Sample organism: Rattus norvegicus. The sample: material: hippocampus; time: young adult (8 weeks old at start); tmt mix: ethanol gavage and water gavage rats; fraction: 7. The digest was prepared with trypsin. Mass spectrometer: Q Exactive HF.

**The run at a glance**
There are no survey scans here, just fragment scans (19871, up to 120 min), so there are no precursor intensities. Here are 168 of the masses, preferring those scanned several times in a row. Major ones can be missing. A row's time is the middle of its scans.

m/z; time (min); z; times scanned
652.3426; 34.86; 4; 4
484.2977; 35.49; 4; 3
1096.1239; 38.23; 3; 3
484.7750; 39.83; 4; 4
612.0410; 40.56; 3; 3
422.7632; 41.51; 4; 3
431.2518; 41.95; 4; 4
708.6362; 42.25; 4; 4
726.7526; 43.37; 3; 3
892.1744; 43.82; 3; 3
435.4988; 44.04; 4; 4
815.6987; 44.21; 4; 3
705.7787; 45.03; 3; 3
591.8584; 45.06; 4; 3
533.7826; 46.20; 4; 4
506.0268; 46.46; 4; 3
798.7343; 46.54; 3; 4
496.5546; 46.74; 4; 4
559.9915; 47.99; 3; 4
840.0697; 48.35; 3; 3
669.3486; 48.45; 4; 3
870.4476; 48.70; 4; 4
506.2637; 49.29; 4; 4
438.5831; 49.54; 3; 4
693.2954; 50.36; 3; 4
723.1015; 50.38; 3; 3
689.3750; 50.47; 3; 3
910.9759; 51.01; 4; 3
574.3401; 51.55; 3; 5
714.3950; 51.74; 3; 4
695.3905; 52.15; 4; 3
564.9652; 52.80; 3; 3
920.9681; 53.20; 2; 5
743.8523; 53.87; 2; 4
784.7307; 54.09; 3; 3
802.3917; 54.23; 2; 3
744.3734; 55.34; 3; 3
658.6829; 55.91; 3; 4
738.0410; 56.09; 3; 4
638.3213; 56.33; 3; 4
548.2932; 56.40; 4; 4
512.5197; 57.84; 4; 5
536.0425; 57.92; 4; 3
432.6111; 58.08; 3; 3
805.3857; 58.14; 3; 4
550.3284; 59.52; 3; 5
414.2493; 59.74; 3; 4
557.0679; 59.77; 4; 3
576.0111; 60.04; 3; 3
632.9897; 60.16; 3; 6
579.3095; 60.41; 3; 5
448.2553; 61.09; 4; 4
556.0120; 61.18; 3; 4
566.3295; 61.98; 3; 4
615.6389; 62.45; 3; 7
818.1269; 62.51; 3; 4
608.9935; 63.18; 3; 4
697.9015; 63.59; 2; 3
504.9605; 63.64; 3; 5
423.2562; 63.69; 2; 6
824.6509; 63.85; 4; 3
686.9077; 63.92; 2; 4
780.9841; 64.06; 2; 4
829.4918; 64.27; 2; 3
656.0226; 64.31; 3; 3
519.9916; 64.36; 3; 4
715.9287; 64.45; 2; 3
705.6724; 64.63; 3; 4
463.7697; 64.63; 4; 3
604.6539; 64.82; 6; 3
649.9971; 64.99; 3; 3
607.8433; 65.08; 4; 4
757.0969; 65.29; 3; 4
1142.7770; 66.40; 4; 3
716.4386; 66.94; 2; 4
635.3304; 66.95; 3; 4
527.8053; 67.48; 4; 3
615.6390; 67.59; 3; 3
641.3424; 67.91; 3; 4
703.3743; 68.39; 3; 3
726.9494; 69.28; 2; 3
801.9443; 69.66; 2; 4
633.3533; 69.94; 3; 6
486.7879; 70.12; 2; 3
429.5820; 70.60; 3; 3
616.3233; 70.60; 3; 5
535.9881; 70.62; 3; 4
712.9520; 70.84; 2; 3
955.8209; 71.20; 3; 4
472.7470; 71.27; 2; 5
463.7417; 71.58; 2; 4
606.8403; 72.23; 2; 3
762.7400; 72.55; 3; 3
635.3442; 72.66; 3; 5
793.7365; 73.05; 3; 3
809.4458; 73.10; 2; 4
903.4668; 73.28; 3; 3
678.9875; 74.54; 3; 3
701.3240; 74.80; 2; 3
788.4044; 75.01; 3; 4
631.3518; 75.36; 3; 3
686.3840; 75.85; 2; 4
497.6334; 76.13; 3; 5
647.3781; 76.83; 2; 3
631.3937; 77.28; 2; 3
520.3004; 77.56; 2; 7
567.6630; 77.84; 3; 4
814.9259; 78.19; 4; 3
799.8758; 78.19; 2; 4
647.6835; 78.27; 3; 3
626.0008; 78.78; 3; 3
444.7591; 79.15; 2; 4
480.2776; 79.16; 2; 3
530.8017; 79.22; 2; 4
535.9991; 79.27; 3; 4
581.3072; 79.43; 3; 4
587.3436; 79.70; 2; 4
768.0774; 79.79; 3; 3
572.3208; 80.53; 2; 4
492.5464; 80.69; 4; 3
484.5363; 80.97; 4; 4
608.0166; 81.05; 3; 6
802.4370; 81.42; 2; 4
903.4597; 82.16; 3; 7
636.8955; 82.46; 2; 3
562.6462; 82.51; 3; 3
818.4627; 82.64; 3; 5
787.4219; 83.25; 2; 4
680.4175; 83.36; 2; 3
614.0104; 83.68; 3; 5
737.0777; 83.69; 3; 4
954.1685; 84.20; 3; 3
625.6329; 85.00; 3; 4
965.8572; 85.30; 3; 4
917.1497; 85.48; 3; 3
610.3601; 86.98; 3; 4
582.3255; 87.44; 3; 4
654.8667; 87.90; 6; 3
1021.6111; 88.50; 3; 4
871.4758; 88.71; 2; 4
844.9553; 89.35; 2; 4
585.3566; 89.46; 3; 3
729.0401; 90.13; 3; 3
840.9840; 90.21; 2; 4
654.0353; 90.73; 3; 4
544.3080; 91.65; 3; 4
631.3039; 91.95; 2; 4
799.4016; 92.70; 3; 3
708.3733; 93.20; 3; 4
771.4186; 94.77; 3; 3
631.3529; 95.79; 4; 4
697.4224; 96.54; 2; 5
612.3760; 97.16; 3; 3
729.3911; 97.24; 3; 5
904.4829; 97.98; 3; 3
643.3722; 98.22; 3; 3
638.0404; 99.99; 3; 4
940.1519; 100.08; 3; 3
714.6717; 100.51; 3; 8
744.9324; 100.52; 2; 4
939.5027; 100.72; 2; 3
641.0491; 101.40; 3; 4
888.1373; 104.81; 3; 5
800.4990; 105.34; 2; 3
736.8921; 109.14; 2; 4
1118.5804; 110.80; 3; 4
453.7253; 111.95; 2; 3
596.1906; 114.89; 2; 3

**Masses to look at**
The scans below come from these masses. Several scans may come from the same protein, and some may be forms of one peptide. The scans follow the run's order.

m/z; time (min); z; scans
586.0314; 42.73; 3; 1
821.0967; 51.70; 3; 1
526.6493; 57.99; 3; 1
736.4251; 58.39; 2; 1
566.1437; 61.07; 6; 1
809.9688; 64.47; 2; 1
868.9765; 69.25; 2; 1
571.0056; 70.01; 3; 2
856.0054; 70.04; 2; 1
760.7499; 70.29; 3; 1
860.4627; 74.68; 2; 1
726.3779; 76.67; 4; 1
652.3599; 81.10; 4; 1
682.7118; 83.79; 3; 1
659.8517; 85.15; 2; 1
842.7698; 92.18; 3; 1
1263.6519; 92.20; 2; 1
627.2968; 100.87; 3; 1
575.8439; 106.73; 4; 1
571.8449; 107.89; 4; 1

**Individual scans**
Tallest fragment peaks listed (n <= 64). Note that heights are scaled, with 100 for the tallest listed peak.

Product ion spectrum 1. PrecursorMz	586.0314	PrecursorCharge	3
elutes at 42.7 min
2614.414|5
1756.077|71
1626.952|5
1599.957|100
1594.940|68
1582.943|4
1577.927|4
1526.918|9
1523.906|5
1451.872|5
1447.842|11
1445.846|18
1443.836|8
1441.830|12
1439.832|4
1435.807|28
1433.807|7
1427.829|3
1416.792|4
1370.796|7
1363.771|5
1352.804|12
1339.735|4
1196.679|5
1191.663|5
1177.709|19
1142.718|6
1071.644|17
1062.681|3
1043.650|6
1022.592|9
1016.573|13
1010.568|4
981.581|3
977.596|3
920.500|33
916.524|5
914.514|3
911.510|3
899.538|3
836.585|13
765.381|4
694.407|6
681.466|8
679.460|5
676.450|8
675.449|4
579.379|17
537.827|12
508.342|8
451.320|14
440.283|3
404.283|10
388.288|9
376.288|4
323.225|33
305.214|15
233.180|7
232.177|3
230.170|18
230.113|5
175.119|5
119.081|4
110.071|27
Labelled peaks: 305.214 = tag ion, 376.288 = a1, 404.283 = b1, 451.320 = y1, 508.342 = y2, 579.379 = y3, 694.407 = y4, 836.585 = b2, 920.500 = y6, 1062.681 = b4, 1177.709 = b5, 1352.804 = y7, 1756.077 = precursor
Call: [+304.2071]-VK[+304.2071]PEDAGK[+304.2071] (99%)

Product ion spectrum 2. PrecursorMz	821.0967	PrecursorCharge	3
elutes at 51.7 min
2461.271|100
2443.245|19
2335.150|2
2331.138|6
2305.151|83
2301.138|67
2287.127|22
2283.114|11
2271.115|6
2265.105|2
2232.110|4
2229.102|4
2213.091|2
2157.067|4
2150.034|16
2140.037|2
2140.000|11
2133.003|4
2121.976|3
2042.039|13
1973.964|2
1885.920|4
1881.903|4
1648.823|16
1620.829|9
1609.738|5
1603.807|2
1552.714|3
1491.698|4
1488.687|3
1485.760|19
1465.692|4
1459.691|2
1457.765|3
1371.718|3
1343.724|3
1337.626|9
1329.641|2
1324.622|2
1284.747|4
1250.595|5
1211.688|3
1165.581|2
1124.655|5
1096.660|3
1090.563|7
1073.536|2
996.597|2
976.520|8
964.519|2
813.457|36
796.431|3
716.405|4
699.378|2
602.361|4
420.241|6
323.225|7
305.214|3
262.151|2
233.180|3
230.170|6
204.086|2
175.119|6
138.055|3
Labelled peaks: 175.119 = y1, 262.151 = y2, 305.214 = tag ion, 420.241 = b1, 602.361 = y6, 699.378 = y7-NH3, 716.405 = y7, 796.431 = y8-NH3, 813.457 = y8, 976.520 = y9, 996.597 = b4, 1073.536 = y10-NH3, 1090.563 = y10, 1096.660 = a5, 1124.655 = b5, 1211.688 = b6, 1250.595 = y11, 1337.626 = y12, 1343.724 = a7, 1371.718 = b7, 1457.765 = a8, 1465.692 = y13, 1485.760 = b8, 1552.714 = y14, 1609.738 = y15, 1620.829 = a9, 1648.823 = b9, 1973.964 = b13, 2042.039 = y16, 2461.271 = precursor
Call: [+304.2071]-DK[+304.2071]GSQSC[+57.0215]NYPNGGLLSR (99%)

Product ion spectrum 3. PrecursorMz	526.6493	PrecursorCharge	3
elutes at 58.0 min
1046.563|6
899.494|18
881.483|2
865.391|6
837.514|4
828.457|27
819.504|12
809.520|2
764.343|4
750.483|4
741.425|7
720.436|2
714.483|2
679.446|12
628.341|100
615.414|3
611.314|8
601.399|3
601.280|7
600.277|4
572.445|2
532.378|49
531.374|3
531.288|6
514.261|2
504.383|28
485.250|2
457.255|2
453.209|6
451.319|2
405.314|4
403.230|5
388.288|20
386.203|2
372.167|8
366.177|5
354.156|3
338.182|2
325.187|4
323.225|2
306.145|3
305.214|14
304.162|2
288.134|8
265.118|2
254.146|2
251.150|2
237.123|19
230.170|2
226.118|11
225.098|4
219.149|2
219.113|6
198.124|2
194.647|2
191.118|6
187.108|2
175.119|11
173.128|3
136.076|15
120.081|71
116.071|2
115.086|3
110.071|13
Labelled peaks: 120.081 = immonium F, 175.119 = y1, 191.118 = int(FA-CO), 198.124 = int(PQ-CO), 219.113 = int(FA), 226.118 = int(PQ), 288.134 = int(FAS-H2O), 304.162 = y2, 305.214 = tag ion, 306.145 = int(FAS), 325.187 = int(PQV), 386.203 = y3-NH3, 403.230 = y3, 405.314 = a1, 504.383 = a2, 514.261 = y4-NH3, 531.288 = y4, 532.378 = b2, 611.314 = y5-NH3, 628.341 = y5, 679.446 = b3, 741.425 = y6, 750.483 = b4, 809.520 = a5, 819.504 = b5-H2O, 828.457 = y7, 837.514 = b5, 881.483 = y8-H2O, 899.494 = y8, 1046.563 = y9
Call: K[+304.2071]VFASLPQVER (98%)

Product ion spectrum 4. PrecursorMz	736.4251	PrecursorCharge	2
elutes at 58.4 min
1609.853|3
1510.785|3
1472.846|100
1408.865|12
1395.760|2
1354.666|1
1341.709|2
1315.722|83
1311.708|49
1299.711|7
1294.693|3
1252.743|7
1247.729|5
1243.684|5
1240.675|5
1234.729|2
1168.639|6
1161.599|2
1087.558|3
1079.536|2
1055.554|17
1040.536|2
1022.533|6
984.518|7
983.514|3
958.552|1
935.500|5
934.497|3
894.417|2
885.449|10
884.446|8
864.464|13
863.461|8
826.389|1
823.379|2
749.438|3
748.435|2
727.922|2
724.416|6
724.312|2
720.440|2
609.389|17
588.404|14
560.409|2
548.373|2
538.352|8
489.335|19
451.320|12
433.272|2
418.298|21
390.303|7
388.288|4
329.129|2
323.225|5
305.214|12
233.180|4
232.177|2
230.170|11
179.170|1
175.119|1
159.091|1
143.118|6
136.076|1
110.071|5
Labelled peaks: 305.214 = tag ion, 390.303 = a1, 418.298 = b1, 451.320 = y1, 489.335 = b2, 538.352 = y2, 560.409 = a3, 588.404 = b3, 609.389 = y3, 720.440 = a4, 724.416 = y4, 748.435 = b4, 863.461 = b5, 884.446 = y5, 934.497 = b6, 983.514 = y6
Call: [+304.2071]-LAVC[+57.0215]DASK[+304.2071] (99%)

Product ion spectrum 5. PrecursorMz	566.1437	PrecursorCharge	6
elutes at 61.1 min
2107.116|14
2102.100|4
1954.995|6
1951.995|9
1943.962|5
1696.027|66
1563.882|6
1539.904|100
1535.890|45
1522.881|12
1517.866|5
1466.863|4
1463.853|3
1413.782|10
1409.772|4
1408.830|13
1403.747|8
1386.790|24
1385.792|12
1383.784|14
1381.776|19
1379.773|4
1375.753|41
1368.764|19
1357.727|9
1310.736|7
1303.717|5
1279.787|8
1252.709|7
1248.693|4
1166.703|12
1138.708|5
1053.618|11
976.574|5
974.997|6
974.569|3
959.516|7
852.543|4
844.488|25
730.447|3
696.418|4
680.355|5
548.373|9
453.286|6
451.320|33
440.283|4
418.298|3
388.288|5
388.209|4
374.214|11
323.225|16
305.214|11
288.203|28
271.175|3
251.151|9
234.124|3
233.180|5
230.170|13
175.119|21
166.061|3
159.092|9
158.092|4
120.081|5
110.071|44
Labelled peaks: nothing assigned
Call: no confident match

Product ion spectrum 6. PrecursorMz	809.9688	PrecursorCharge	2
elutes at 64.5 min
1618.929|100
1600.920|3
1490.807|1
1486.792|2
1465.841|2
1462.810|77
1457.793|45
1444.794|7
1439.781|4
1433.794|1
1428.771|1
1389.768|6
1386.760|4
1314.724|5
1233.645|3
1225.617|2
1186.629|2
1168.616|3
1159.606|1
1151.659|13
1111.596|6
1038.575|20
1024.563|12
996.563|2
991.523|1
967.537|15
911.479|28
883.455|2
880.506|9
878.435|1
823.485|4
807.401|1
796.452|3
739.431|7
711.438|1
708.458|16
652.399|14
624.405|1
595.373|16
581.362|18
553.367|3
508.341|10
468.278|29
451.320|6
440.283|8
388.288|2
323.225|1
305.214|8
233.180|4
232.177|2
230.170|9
Labelled peaks: 305.214 = tag ion, 440.283 = a1, 451.320 = y1, 468.278 = b1, 508.341 = y2, 553.367 = a2, 581.362 = b2, 595.373 = y3, 624.405 = a3, 652.399 = b3, 708.458 = y4, 711.438 = a4, 739.431 = b4, 796.452 = b5, 823.485 = y5, 880.506 = y6, 911.479 = b6, 967.537 = y7, 996.563 = a7, 1024.563 = b7, 1038.575 = y8, 1111.596 = b8, 1151.659 = y9, 1168.616 = b9, 1618.929 = precursor
Call: [+304.2071]-YIASGDISGK[+304.2071] (99%)

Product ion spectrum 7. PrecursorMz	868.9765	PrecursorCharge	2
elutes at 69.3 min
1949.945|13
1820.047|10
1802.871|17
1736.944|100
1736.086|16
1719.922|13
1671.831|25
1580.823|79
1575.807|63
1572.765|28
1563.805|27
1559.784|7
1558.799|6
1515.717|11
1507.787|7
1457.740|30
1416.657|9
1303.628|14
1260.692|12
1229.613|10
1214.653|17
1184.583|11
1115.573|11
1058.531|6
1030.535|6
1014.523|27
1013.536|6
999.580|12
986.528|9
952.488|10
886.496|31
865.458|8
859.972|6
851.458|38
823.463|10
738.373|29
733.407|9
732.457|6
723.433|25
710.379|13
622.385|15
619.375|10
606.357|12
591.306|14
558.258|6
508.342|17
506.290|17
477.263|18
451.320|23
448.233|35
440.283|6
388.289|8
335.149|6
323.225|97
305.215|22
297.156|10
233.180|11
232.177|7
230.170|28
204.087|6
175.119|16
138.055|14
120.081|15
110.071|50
Labelled peaks: 120.081 = immonium F, 305.215 = tag ion, 451.320 = y1, 477.263 = b2, 508.342 = y2, 591.306 = b3, 622.385 = y3, 710.379 = a4, 723.433 = y4, 738.373 = b4, 823.463 = a5, 851.458 = b5, 859.972 = precursor-H2O^2+, 886.496 = y5, 986.528 = a6, 999.580 = y6, 1014.523 = b6, 1115.573 = b7, 1229.613 = b8, 1260.692 = y8, 1736.944 = precursor
Call: [+304.2071]-GDNFLYTNGK[+304.2071] (99%)

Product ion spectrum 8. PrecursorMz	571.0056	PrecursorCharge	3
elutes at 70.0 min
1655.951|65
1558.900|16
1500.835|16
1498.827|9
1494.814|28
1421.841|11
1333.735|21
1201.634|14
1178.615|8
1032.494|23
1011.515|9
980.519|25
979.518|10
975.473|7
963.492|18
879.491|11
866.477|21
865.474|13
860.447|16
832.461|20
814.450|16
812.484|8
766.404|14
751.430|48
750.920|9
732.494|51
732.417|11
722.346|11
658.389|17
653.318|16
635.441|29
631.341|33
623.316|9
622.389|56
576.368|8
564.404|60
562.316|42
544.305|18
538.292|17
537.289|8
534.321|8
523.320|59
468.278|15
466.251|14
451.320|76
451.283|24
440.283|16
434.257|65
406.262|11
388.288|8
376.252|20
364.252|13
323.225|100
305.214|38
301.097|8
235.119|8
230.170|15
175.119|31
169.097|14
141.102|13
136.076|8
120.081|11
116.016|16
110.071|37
Labelled peaks: 120.081 = immonium F, 305.214 = tag ion, 376.252 = b1, 451.320 = y1, 523.320 = b2, 564.404 = y2, 622.389 = b3, 635.441 = y3, 732.494 = y4, 751.430 = b4, 865.474 = b5, 979.518 = b6
Call: [+304.2071]-AFVENNPAIK[+304.2071] (99%)

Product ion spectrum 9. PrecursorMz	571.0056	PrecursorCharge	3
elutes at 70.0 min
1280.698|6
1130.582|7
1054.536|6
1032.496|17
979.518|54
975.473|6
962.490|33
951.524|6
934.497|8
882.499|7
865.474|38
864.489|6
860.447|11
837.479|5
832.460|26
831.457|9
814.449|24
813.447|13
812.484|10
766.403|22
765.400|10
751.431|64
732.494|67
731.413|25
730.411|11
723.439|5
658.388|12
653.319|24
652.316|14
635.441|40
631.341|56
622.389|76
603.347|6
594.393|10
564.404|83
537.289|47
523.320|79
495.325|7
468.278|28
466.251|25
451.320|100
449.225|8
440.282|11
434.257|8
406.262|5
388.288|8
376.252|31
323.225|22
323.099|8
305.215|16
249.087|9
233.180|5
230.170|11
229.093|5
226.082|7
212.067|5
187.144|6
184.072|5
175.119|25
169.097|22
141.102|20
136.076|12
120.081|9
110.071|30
Same precursor as scan 8 and at about the same time. The peaks in common include scan 8's b3, b4, b5, b6, y1, y2, y3 and y4.
Labelled peaks: 120.081 = immonium F, 141.102 = int(PA-CO), 169.097 = int(PA), 229.093 = int(NN), 305.215 = tag ion, 376.252 = b1, 451.320 = y1, 495.325 = a2, 523.320 = b2, 564.404 = y2, 594.393 = a3, 622.389 = b3, 635.441 = y3, 723.439 = a4, 732.494 = y4, 751.431 = b4, 837.479 = a5, 865.474 = b5, 951.524 = a6, 962.490 = b6-NH3, 979.518 = b6, 1130.582 = b8-NH3
Call: [+304.2071]-AFVENNPAIK[+304.2071] (99%)
Further peaks fit a co-eluting peptide: [+304.2071]-YYVTIIDAPGHR, 3+, precursor 570.32. Ions: 175.119 = y1, 466.251 = y4, 537.289 = y5, 631.341 = b2, 652.316 = y6, 730.411 = b3, 765.400 = y7, 831.457 = b4

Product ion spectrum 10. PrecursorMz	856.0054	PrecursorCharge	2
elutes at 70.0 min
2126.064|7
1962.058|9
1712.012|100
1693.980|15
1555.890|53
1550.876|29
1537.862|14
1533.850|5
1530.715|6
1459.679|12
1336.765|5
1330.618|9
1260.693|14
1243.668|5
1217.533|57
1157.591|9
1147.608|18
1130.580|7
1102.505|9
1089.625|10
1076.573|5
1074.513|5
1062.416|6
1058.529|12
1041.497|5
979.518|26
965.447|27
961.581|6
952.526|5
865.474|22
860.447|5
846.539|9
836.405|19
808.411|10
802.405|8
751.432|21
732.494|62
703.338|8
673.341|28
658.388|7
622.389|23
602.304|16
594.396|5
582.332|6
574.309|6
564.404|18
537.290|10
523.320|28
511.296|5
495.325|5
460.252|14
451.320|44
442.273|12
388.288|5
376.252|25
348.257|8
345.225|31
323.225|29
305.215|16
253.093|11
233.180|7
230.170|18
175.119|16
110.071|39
The same neutral mass as scan 8, at another charge and at about the same time. Shared peaks include that scan's b2, b3, b4, b5, b6, y1, y2 and y4.
Labelled peaks: 305.215 = tag ion, 348.257 = a1, 376.252 = b1, 451.320 = y1, 495.325 = a2, 523.320 = b2, 564.404 = y2, 594.396 = a3, 622.389 = b3, 732.494 = y4, 751.432 = b4, 846.539 = y5, 865.474 = b5, 979.518 = b6, 1076.573 = b7, 1089.625 = y7, 1130.580 = b8-NH3, 1147.608 = b8, 1243.668 = b9-NH3, 1260.693 = b9
Call: [+304.2071]-AFVENNPAIK[+304.2071] (99%)

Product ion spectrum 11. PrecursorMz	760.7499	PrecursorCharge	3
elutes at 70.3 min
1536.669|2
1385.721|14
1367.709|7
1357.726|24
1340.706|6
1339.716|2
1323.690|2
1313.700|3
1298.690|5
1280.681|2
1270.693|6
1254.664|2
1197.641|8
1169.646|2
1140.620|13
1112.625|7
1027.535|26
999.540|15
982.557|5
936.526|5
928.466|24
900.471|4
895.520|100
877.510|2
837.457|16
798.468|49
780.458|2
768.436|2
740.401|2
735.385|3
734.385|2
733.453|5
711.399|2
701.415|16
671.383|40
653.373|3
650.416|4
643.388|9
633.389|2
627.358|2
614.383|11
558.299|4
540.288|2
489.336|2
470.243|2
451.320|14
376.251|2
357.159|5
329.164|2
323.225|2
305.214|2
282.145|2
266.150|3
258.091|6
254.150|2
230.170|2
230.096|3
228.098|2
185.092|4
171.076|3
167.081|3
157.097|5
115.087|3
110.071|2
Labelled peaks: 451.320 = y1, 701.415 = y4-H2O, 1197.641 = y8, 1280.681 = y9-H2O, 1298.690 = y9, 1367.709 = y10-H2O, 1385.721 = y10
Call: [+304.2071]-C[+57.0215]AVLFSTSFMLGPNK[+304.2071] (25%) / none of these (75%)

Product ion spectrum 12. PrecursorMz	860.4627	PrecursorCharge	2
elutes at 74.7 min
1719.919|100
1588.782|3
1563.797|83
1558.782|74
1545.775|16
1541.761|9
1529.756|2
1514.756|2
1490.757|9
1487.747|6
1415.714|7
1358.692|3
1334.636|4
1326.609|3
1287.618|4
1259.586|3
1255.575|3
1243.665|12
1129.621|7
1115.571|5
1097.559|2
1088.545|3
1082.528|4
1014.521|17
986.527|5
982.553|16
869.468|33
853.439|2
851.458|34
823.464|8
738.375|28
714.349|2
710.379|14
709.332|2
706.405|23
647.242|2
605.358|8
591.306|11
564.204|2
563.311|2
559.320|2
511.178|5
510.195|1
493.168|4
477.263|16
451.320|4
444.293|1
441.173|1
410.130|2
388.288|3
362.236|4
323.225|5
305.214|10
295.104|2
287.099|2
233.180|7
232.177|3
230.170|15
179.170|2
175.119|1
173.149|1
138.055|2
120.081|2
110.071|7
Relative to scan 7, this peptide measures about 17.03 Da lighter. Recurring here: that scan's b2, b3, b4, b5, b6, b7 and y1. Moved by the same mass: that scan's y3 to 605.358, y4 to 706.405, y5 to 869.468, y6 to 982.553, y8 to 1243.665.
Labelled peaks: 120.081 = immonium F, 305.214 = tag ion, 362.236 = b1, 451.320 = y1, 477.263 = b2, 563.311 = a3, 591.306 = b3, 605.358 = y3, 706.405 = y4, 710.379 = a4, 738.375 = b4, 823.464 = a5, 851.458 = b5, 869.468 = y5, 982.553 = y6, 986.527 = a6, 1014.521 = b6, 1097.559 = b7-H2O, 1115.571 = b7, 1129.621 = y7, 1243.665 = y8, 1358.692 = y9, 1719.919 = precursor
Call: [+304.2071]-GDNFLYTN[-17.0265]GK[+304.2071] (75%) / none of these (25%)

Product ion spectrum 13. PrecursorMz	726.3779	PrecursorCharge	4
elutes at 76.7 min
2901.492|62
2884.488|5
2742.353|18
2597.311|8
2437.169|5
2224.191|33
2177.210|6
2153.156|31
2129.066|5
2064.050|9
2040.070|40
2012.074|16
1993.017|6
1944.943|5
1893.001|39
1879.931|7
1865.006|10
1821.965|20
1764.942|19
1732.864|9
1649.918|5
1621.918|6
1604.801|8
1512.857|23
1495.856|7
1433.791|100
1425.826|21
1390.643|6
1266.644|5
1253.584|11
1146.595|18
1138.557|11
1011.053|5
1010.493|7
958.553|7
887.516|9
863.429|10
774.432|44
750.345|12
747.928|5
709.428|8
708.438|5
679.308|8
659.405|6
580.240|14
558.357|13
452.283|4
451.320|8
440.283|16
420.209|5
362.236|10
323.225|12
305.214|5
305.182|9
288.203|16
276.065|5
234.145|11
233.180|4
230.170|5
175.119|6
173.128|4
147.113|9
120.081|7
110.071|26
Labelled peaks: 110.071 = immonium H, 120.081 = immonium F, 305.214 = tag ion, 362.236 = b1, 451.320 = y1, 558.357 = b3, 659.405 = b4, 774.432 = b5, 887.516 = b6, 958.553 = b7, 1138.557 = b19-H2O^2+, 1944.943 = y15, 2129.066 = y17
Call: [+304.2071]-GPVTDLAYSHDGAFLAVC[+57.0215]DASK[+304.2071] (90%)

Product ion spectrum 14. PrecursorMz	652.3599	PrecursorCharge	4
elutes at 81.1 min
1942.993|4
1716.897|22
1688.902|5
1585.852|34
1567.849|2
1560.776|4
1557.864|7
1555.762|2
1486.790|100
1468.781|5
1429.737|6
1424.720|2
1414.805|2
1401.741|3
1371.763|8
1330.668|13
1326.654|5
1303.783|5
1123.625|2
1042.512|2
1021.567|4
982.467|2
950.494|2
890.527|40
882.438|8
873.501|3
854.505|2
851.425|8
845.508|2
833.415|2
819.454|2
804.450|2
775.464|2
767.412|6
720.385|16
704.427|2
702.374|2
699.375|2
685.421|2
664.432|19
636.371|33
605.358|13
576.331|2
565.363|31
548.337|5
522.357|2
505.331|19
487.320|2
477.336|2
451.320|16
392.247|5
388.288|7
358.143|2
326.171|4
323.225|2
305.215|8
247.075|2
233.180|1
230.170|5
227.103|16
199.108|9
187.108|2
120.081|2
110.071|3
Labelled peaks: 199.108 = int(PE-CO), 227.103 = int(PE), 247.075 = int(MD), 305.215 = tag ion, 326.171 = int(PEV), 358.143 = int(MPE), 392.247 = b1, 451.320 = y1, 477.336 = a2, 487.320 = b2-H2O, 505.331 = b2, 548.337 = y2-NH3, 565.363 = y2, 605.358 = int(DGK[+304.2071]), 636.371 = b3, 664.432 = y3, 704.427 = int(GK[+304.2071]DV), 720.385 = int(DGK[+304.2071]D), 767.412 = b4, 775.464 = y4-H2O, 873.501 = y5-NH3, 882.438 = b5, 890.527 = y5, 1021.567 = y6, 1371.763 = b7, 1468.781 = b8-H2O, 1486.790 = b8, 1557.864 = a9, 1567.849 = b9-H2O, 1585.852 = b9, 1688.902 = a10, 1716.897 = b10, 1942.993 = b12
Call: [+304.2071]-SIMMDGK[+304.2071]DVMPEVNK[+304.2071] (99%)

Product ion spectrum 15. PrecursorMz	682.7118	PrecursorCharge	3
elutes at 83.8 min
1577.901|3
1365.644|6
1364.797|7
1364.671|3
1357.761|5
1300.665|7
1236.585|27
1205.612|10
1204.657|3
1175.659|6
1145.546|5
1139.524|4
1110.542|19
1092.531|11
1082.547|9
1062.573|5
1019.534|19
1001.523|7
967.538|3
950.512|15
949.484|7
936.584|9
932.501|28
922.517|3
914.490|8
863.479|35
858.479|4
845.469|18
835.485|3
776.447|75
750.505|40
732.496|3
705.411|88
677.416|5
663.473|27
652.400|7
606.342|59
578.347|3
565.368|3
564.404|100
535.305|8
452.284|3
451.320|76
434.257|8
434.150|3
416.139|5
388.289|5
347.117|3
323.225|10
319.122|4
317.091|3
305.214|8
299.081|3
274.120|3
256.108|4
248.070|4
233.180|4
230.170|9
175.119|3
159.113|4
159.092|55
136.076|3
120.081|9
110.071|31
Labelled peaks: 159.092 = immonium W, 248.070 = int(SC[+57.0215]), 256.108 = int(WS-H2O), 274.120 = int(WS), 305.214 = tag ion, 319.122 = int(C[+57.0215]W-CO), 347.117 = int(C[+57.0215]W), 416.139 = int(SC[+57.0215]W-H2O), 434.150 = int(SC[+57.0215]W), 434.257 = b1, 451.320 = y1, 535.305 = b2, 564.404 = y2, 578.347 = a3, 606.342 = b3, 663.473 = y3, 677.416 = a4, 705.411 = b4, 732.496 = y4-H2O, 750.505 = y4, 776.447 = b5, 835.485 = a6, 845.469 = b6-H2O, 863.479 = b6, 922.517 = a7, 932.501 = b7-H2O, 936.584 = y5, 950.512 = b7, 1082.547 = a8, 1092.531 = b8-H2O, 1110.542 = b8, 1365.644 = b10-H2O
Call: [+304.2071]-ETAVASSC[+57.0215]WSVLK[+304.2071] (99%)

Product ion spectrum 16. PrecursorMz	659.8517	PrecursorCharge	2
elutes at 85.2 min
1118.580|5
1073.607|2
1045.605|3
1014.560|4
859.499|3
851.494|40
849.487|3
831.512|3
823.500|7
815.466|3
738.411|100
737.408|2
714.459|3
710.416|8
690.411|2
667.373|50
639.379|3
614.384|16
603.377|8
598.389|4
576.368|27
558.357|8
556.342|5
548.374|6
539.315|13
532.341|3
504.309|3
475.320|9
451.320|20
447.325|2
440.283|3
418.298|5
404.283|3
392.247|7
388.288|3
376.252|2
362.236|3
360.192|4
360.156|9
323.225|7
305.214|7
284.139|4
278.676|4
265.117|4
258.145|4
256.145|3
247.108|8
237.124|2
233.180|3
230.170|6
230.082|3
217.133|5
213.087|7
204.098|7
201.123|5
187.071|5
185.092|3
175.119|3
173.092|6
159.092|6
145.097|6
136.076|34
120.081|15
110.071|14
Labelled peaks: 120.081 = immonium F, 136.076 = immonium Y, 145.097 = int(TA-CO), 173.092 = int(TA), 187.071 = y2-NH3, 204.098 = y2, 237.124 = int(YT-CO), 247.108 = int(YT-H2O), 265.117 = int(YT), 305.214 = tag ion, 392.247 = b1, 539.315 = b2, 639.379 = a3, 667.373 = b3, 710.416 = a4, 738.411 = b4, 823.500 = a5, 851.494 = b5, 1014.560 = b6
Call: [+304.2071]-SFQALYTAN (99%)

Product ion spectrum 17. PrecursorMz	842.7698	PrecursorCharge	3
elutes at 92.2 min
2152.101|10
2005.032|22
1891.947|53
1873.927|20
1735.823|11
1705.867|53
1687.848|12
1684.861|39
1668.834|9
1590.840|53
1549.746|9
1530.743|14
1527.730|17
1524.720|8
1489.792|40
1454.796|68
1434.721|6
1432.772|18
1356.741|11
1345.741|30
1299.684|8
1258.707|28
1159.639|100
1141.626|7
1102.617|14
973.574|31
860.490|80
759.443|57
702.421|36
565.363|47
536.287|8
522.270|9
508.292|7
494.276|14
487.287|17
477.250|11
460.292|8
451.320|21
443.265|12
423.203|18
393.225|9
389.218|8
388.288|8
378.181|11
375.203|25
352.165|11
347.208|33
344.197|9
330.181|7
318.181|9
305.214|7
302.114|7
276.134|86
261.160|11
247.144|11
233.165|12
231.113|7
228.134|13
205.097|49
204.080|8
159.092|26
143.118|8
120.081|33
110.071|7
Labelled peaks: 110.071 = immonium H, 120.081 = immonium F, 159.092 = immonium W, 205.097 = b2, 228.134 = int(GAV), 233.165 = int(FL-CO), 247.144 = int(VF), 261.160 = int(FL), 276.134 = b3, 302.114 = int(WD), 305.214 = tag ion, 318.181 = int(AVF), 347.208 = a4, 375.203 = b4, 451.320 = y1, 487.287 = y6^2+, 494.276 = a5, 522.270 = b5, 565.363 = y2, 702.421 = y3, 759.443 = y4, 860.490 = y5, 973.574 = y6, 1102.617 = y7, 1141.626 = y8-H2O, 1159.639 = y8, 1258.707 = y9, 1345.741 = y10, 1432.772 = y11, 1489.792 = y12, 1590.840 = y13, 1687.848 = y14-H2O, 1705.867 = y14, 1873.927 = y15-H2O, 1891.947 = y15, 2005.032 = y16, 2152.101 = y17
Call: FGAVFLWDTGSSVGEITGHNK[+304.2071] (99%)

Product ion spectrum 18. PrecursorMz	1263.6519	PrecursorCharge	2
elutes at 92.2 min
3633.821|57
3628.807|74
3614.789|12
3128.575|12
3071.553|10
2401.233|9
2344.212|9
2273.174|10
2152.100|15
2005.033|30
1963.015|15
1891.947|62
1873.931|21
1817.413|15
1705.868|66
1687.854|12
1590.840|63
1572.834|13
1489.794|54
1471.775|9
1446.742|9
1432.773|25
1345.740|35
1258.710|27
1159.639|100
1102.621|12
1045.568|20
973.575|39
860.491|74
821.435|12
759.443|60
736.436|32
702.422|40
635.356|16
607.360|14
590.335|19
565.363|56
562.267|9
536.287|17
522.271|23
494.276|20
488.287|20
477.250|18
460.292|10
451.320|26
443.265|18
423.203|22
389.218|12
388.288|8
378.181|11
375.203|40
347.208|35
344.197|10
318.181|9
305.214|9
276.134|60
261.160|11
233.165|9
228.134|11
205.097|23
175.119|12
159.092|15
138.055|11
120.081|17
The same neutral mass as scan 17, in a different charge state and at about the same time. Recurring here: scan 17's y10, y11, y12, y13, y14, y15, y16 and y17.
Labelled peaks: 120.081 = immonium F, 159.092 = immonium W, 205.097 = b2, 228.134 = int(GAV), 233.165 = int(FL-CO), 261.160 = int(FL), 276.134 = b3, 305.214 = tag ion, 318.181 = int(AVF), 347.208 = a4, 375.203 = b4, 451.320 = y1, 494.276 = a5, 522.271 = b5, 562.267 = int(FLWD), 565.363 = y2, 607.360 = a6, 635.356 = b6, 702.422 = y3, 759.443 = y4, 821.435 = b7, 860.491 = y5, 973.575 = y6, 1102.621 = y7, 1159.639 = y8, 1258.710 = y9, 1345.740 = y10, 1432.773 = y11, 1471.775 = y12-H2O, 1489.794 = y12, 1572.834 = y13-H2O, 1590.840 = y13, 1687.854 = y14-H2O, 1705.868 = y14, 1873.931 = y15-H2O, 1891.947 = y15, 2005.033 = y16, 2152.100 = y17
Call: FGAVFLWDTGSSVGEITGHNK[+304.2071] (99%)

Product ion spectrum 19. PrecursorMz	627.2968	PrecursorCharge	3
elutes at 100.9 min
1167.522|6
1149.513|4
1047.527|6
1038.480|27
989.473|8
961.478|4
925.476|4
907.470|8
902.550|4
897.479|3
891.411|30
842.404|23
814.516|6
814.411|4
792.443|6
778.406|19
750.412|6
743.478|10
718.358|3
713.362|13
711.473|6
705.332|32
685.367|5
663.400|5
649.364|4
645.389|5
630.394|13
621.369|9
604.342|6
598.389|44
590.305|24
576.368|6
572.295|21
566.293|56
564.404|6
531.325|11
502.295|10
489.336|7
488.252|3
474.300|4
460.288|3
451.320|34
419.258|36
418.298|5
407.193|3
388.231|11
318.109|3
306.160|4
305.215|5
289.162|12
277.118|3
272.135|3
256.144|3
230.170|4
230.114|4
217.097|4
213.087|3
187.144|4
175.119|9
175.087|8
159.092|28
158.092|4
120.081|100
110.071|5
Labelled peaks: 120.081 = immonium F, 158.092 = y1-NH3, 159.092 = immonium W, 175.119 = y1, 272.135 = y3-NH3, 277.118 = int(FE), 289.162 = y3, 305.215 = tag ion, 318.109 = int(DW[+15.9949]), 388.231 = y4, 419.258 = b1, 502.295 = b2-CH4SO, 566.293 = b2, 590.305 = y5, 649.364 = b3-CH4SO, 685.367 = a3, 705.332 = y6, 713.362 = b3, 778.406 = b4-CH4SO, 814.411 = a4, 842.404 = b4, 891.411 = y7, 925.476 = b5-CH4SO, 961.478 = a5, 989.473 = b5, 1038.480 = y8, 1149.513 = y9-H2O, 1167.522 = y9
Call: [+304.2071]-NM[+15.9949]FEFWDW[+15.9949]VGGR (90%)

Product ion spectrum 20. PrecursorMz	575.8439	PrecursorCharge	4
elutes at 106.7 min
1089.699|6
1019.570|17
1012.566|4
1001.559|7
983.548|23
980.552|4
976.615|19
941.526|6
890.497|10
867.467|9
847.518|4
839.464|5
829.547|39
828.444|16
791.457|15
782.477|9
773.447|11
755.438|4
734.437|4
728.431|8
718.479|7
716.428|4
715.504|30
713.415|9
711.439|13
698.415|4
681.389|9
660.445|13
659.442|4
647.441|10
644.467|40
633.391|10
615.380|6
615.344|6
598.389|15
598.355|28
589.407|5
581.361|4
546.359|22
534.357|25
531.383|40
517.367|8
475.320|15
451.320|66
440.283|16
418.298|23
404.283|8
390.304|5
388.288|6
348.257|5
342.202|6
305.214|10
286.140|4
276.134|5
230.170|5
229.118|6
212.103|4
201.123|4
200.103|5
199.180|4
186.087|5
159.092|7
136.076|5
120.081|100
Labelled peaks: 120.081 = immonium F, 186.087 = int(AN), 200.103 = int(AQ), 305.214 = tag ion, 390.304 = a1, 418.298 = b1, 451.320 = y1, 531.383 = b2, 534.357 = y2-CH4SO, 598.355 = y2, 644.467 = b3, 647.441 = y3-CH4SO, 711.439 = y3, 715.504 = b4, 718.479 = y4-CH4SO, 782.477 = y4, 829.547 = b5, 847.518 = y5-CH4SO, 976.615 = b6, 1012.566 = y6, 1089.699 = b7
Call: [+304.2071]-ILLANFLAQTEALM[+15.9949]K[+304.2071] (99%)

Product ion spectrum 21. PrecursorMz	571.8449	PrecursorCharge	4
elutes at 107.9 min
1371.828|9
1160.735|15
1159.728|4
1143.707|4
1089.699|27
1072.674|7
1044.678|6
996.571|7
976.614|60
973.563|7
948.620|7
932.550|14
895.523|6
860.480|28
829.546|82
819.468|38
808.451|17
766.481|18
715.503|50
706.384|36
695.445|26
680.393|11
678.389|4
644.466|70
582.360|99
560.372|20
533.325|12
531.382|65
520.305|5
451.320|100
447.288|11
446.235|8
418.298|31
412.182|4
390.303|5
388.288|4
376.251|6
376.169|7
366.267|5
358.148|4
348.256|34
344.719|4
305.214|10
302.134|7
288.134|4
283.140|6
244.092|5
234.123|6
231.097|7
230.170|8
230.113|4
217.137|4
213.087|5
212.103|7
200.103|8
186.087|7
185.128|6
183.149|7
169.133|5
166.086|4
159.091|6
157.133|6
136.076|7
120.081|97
Against scan 20, the neutral mass is about 16.00 Da lighter. The peaks in common include scan 20's b1, b2, b3, b4, b5, b6, b7 and y1. Moved by the same mass: that scan's y2 to 582.360, y3 to 695.445, y4 to 766.481, y6 to 996.571.
Labelled peaks: 120.081 = immonium F, 157.133 = int(LA-CO), 185.128 = int(LA), 186.087 = int(AN), 200.103 = int(AQ), 212.103 = int(QT-H2O), 213.087 = int(TE-H2O), 230.113 = int(QT), 231.097 = int(TE), 302.134 = int(TEA), 305.214 = tag ion, 390.303 = a1, 418.298 = b1, 451.320 = y1, 531.382 = b2, 582.360 = y2, 644.466 = b3, 695.445 = y3, 715.503 = b4, 766.481 = y4, 829.546 = b5, 895.523 = y5, 948.620 = a6, 976.614 = b6, 996.571 = y6, 1072.674 = b7-NH3, 1089.699 = b7, 1143.707 = b8-NH3, 1160.735 = b8, 1371.828 = b10-H2O
Call: [+304.2071]-ILLANFLAQTEALMK[+304.2071] (99%)

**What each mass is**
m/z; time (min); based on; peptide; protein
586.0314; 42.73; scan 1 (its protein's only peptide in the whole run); [+304.2071]-VK[+304.2071]PEDAGK[+304.2071]; Igsf9b (rests on one peptide)
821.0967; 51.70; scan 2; [+304.2071]-DK[+304.2071]GSQSC[+57.0215]NYPNGGLLSR; Miga1
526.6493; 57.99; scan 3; K[+304.2071]VFASLPQVER; Wdr1
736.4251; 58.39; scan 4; [+304.2071]-LAVC[+57.0215]DASK[+304.2071]; Wdr1
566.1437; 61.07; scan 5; unknown; -
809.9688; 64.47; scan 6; [+304.2071]-YIASGDISGK[+304.2071]; Wdr1
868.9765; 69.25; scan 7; [+304.2071]-GDNFLYTNGK[+304.2071]; Wdr1
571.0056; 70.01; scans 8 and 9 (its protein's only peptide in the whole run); [+304.2071]-AFVENNPAIK[+304.2071]; Ankib1 (rests on one peptide)
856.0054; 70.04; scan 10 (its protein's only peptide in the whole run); [+304.2071]-AFVENNPAIK[+304.2071]; Ankib1 (rests on one peptide)
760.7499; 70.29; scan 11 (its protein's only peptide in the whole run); [+304.2071]-C[+57.0215]AVLFSTSFMLGPNK[+304.2071] (only a guess); Stat6, if the peptide is right (rests on one peptide)
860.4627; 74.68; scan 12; [+304.2071]-GDNFLYTN[-17.0265]GK[+304.2071] (uncertain); Wdr1, if the peptide is right
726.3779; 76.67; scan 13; [+304.2071]-GPVTDLAYSHDGAFLAVC[+57.0215]DASK[+304.2071]; Wdr1
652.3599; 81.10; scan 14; [+304.2071]-SIMMDGK[+304.2071]DVMPEVNK[+304.2071]; Gpi
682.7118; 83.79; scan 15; [+304.2071]-ETAVASSC[+57.0215]WSVLK[+304.2071]; Miga1
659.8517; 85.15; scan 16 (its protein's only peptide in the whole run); [+304.2071]-SFQALYTAN; Man2c1 (rests on one peptide)
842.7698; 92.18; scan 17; FGAVFLWDTGSSVGEITGHNK[+304.2071]; Wdr1
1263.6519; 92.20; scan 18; FGAVFLWDTGSSVGEITGHNK[+304.2071]; Wdr1
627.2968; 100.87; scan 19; [+304.2071]-NM[+15.9949]FEFWDW[+15.9949]VGGR; Gpi
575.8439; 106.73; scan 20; [+304.2071]-ILLANFLAQTEALM[+15.9949]K[+304.2071]; Gpi
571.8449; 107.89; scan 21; [+304.2071]-ILLANFLAQTEALMK[+304.2071]; Gpi

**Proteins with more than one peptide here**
- Scans 2 and 15: 2 peptides of Mitoguardin 1 (Miga1, A0A0G2K2T2). These scans cover residues 112-128 and 470-482 of its 601 residues.
- Scans 3, 4, 6, 7, 13, 17 and 18: 6 peptides of WD repeat-containing protein 1 (Wdr1, Q5RKI0). These scans cover residues 7-17, 29-38, 72-81, 127-147 and 490-511 of its 606 residues. Scan 12 may belong here too.
- Scans 14, 19, 20 and 21: 3 peptides of Glucose-6-phosphate isomerase (Gpi, Q6P6V0). These scans cover residues 110-124, 262-273 and 424-438 of its 558 residues.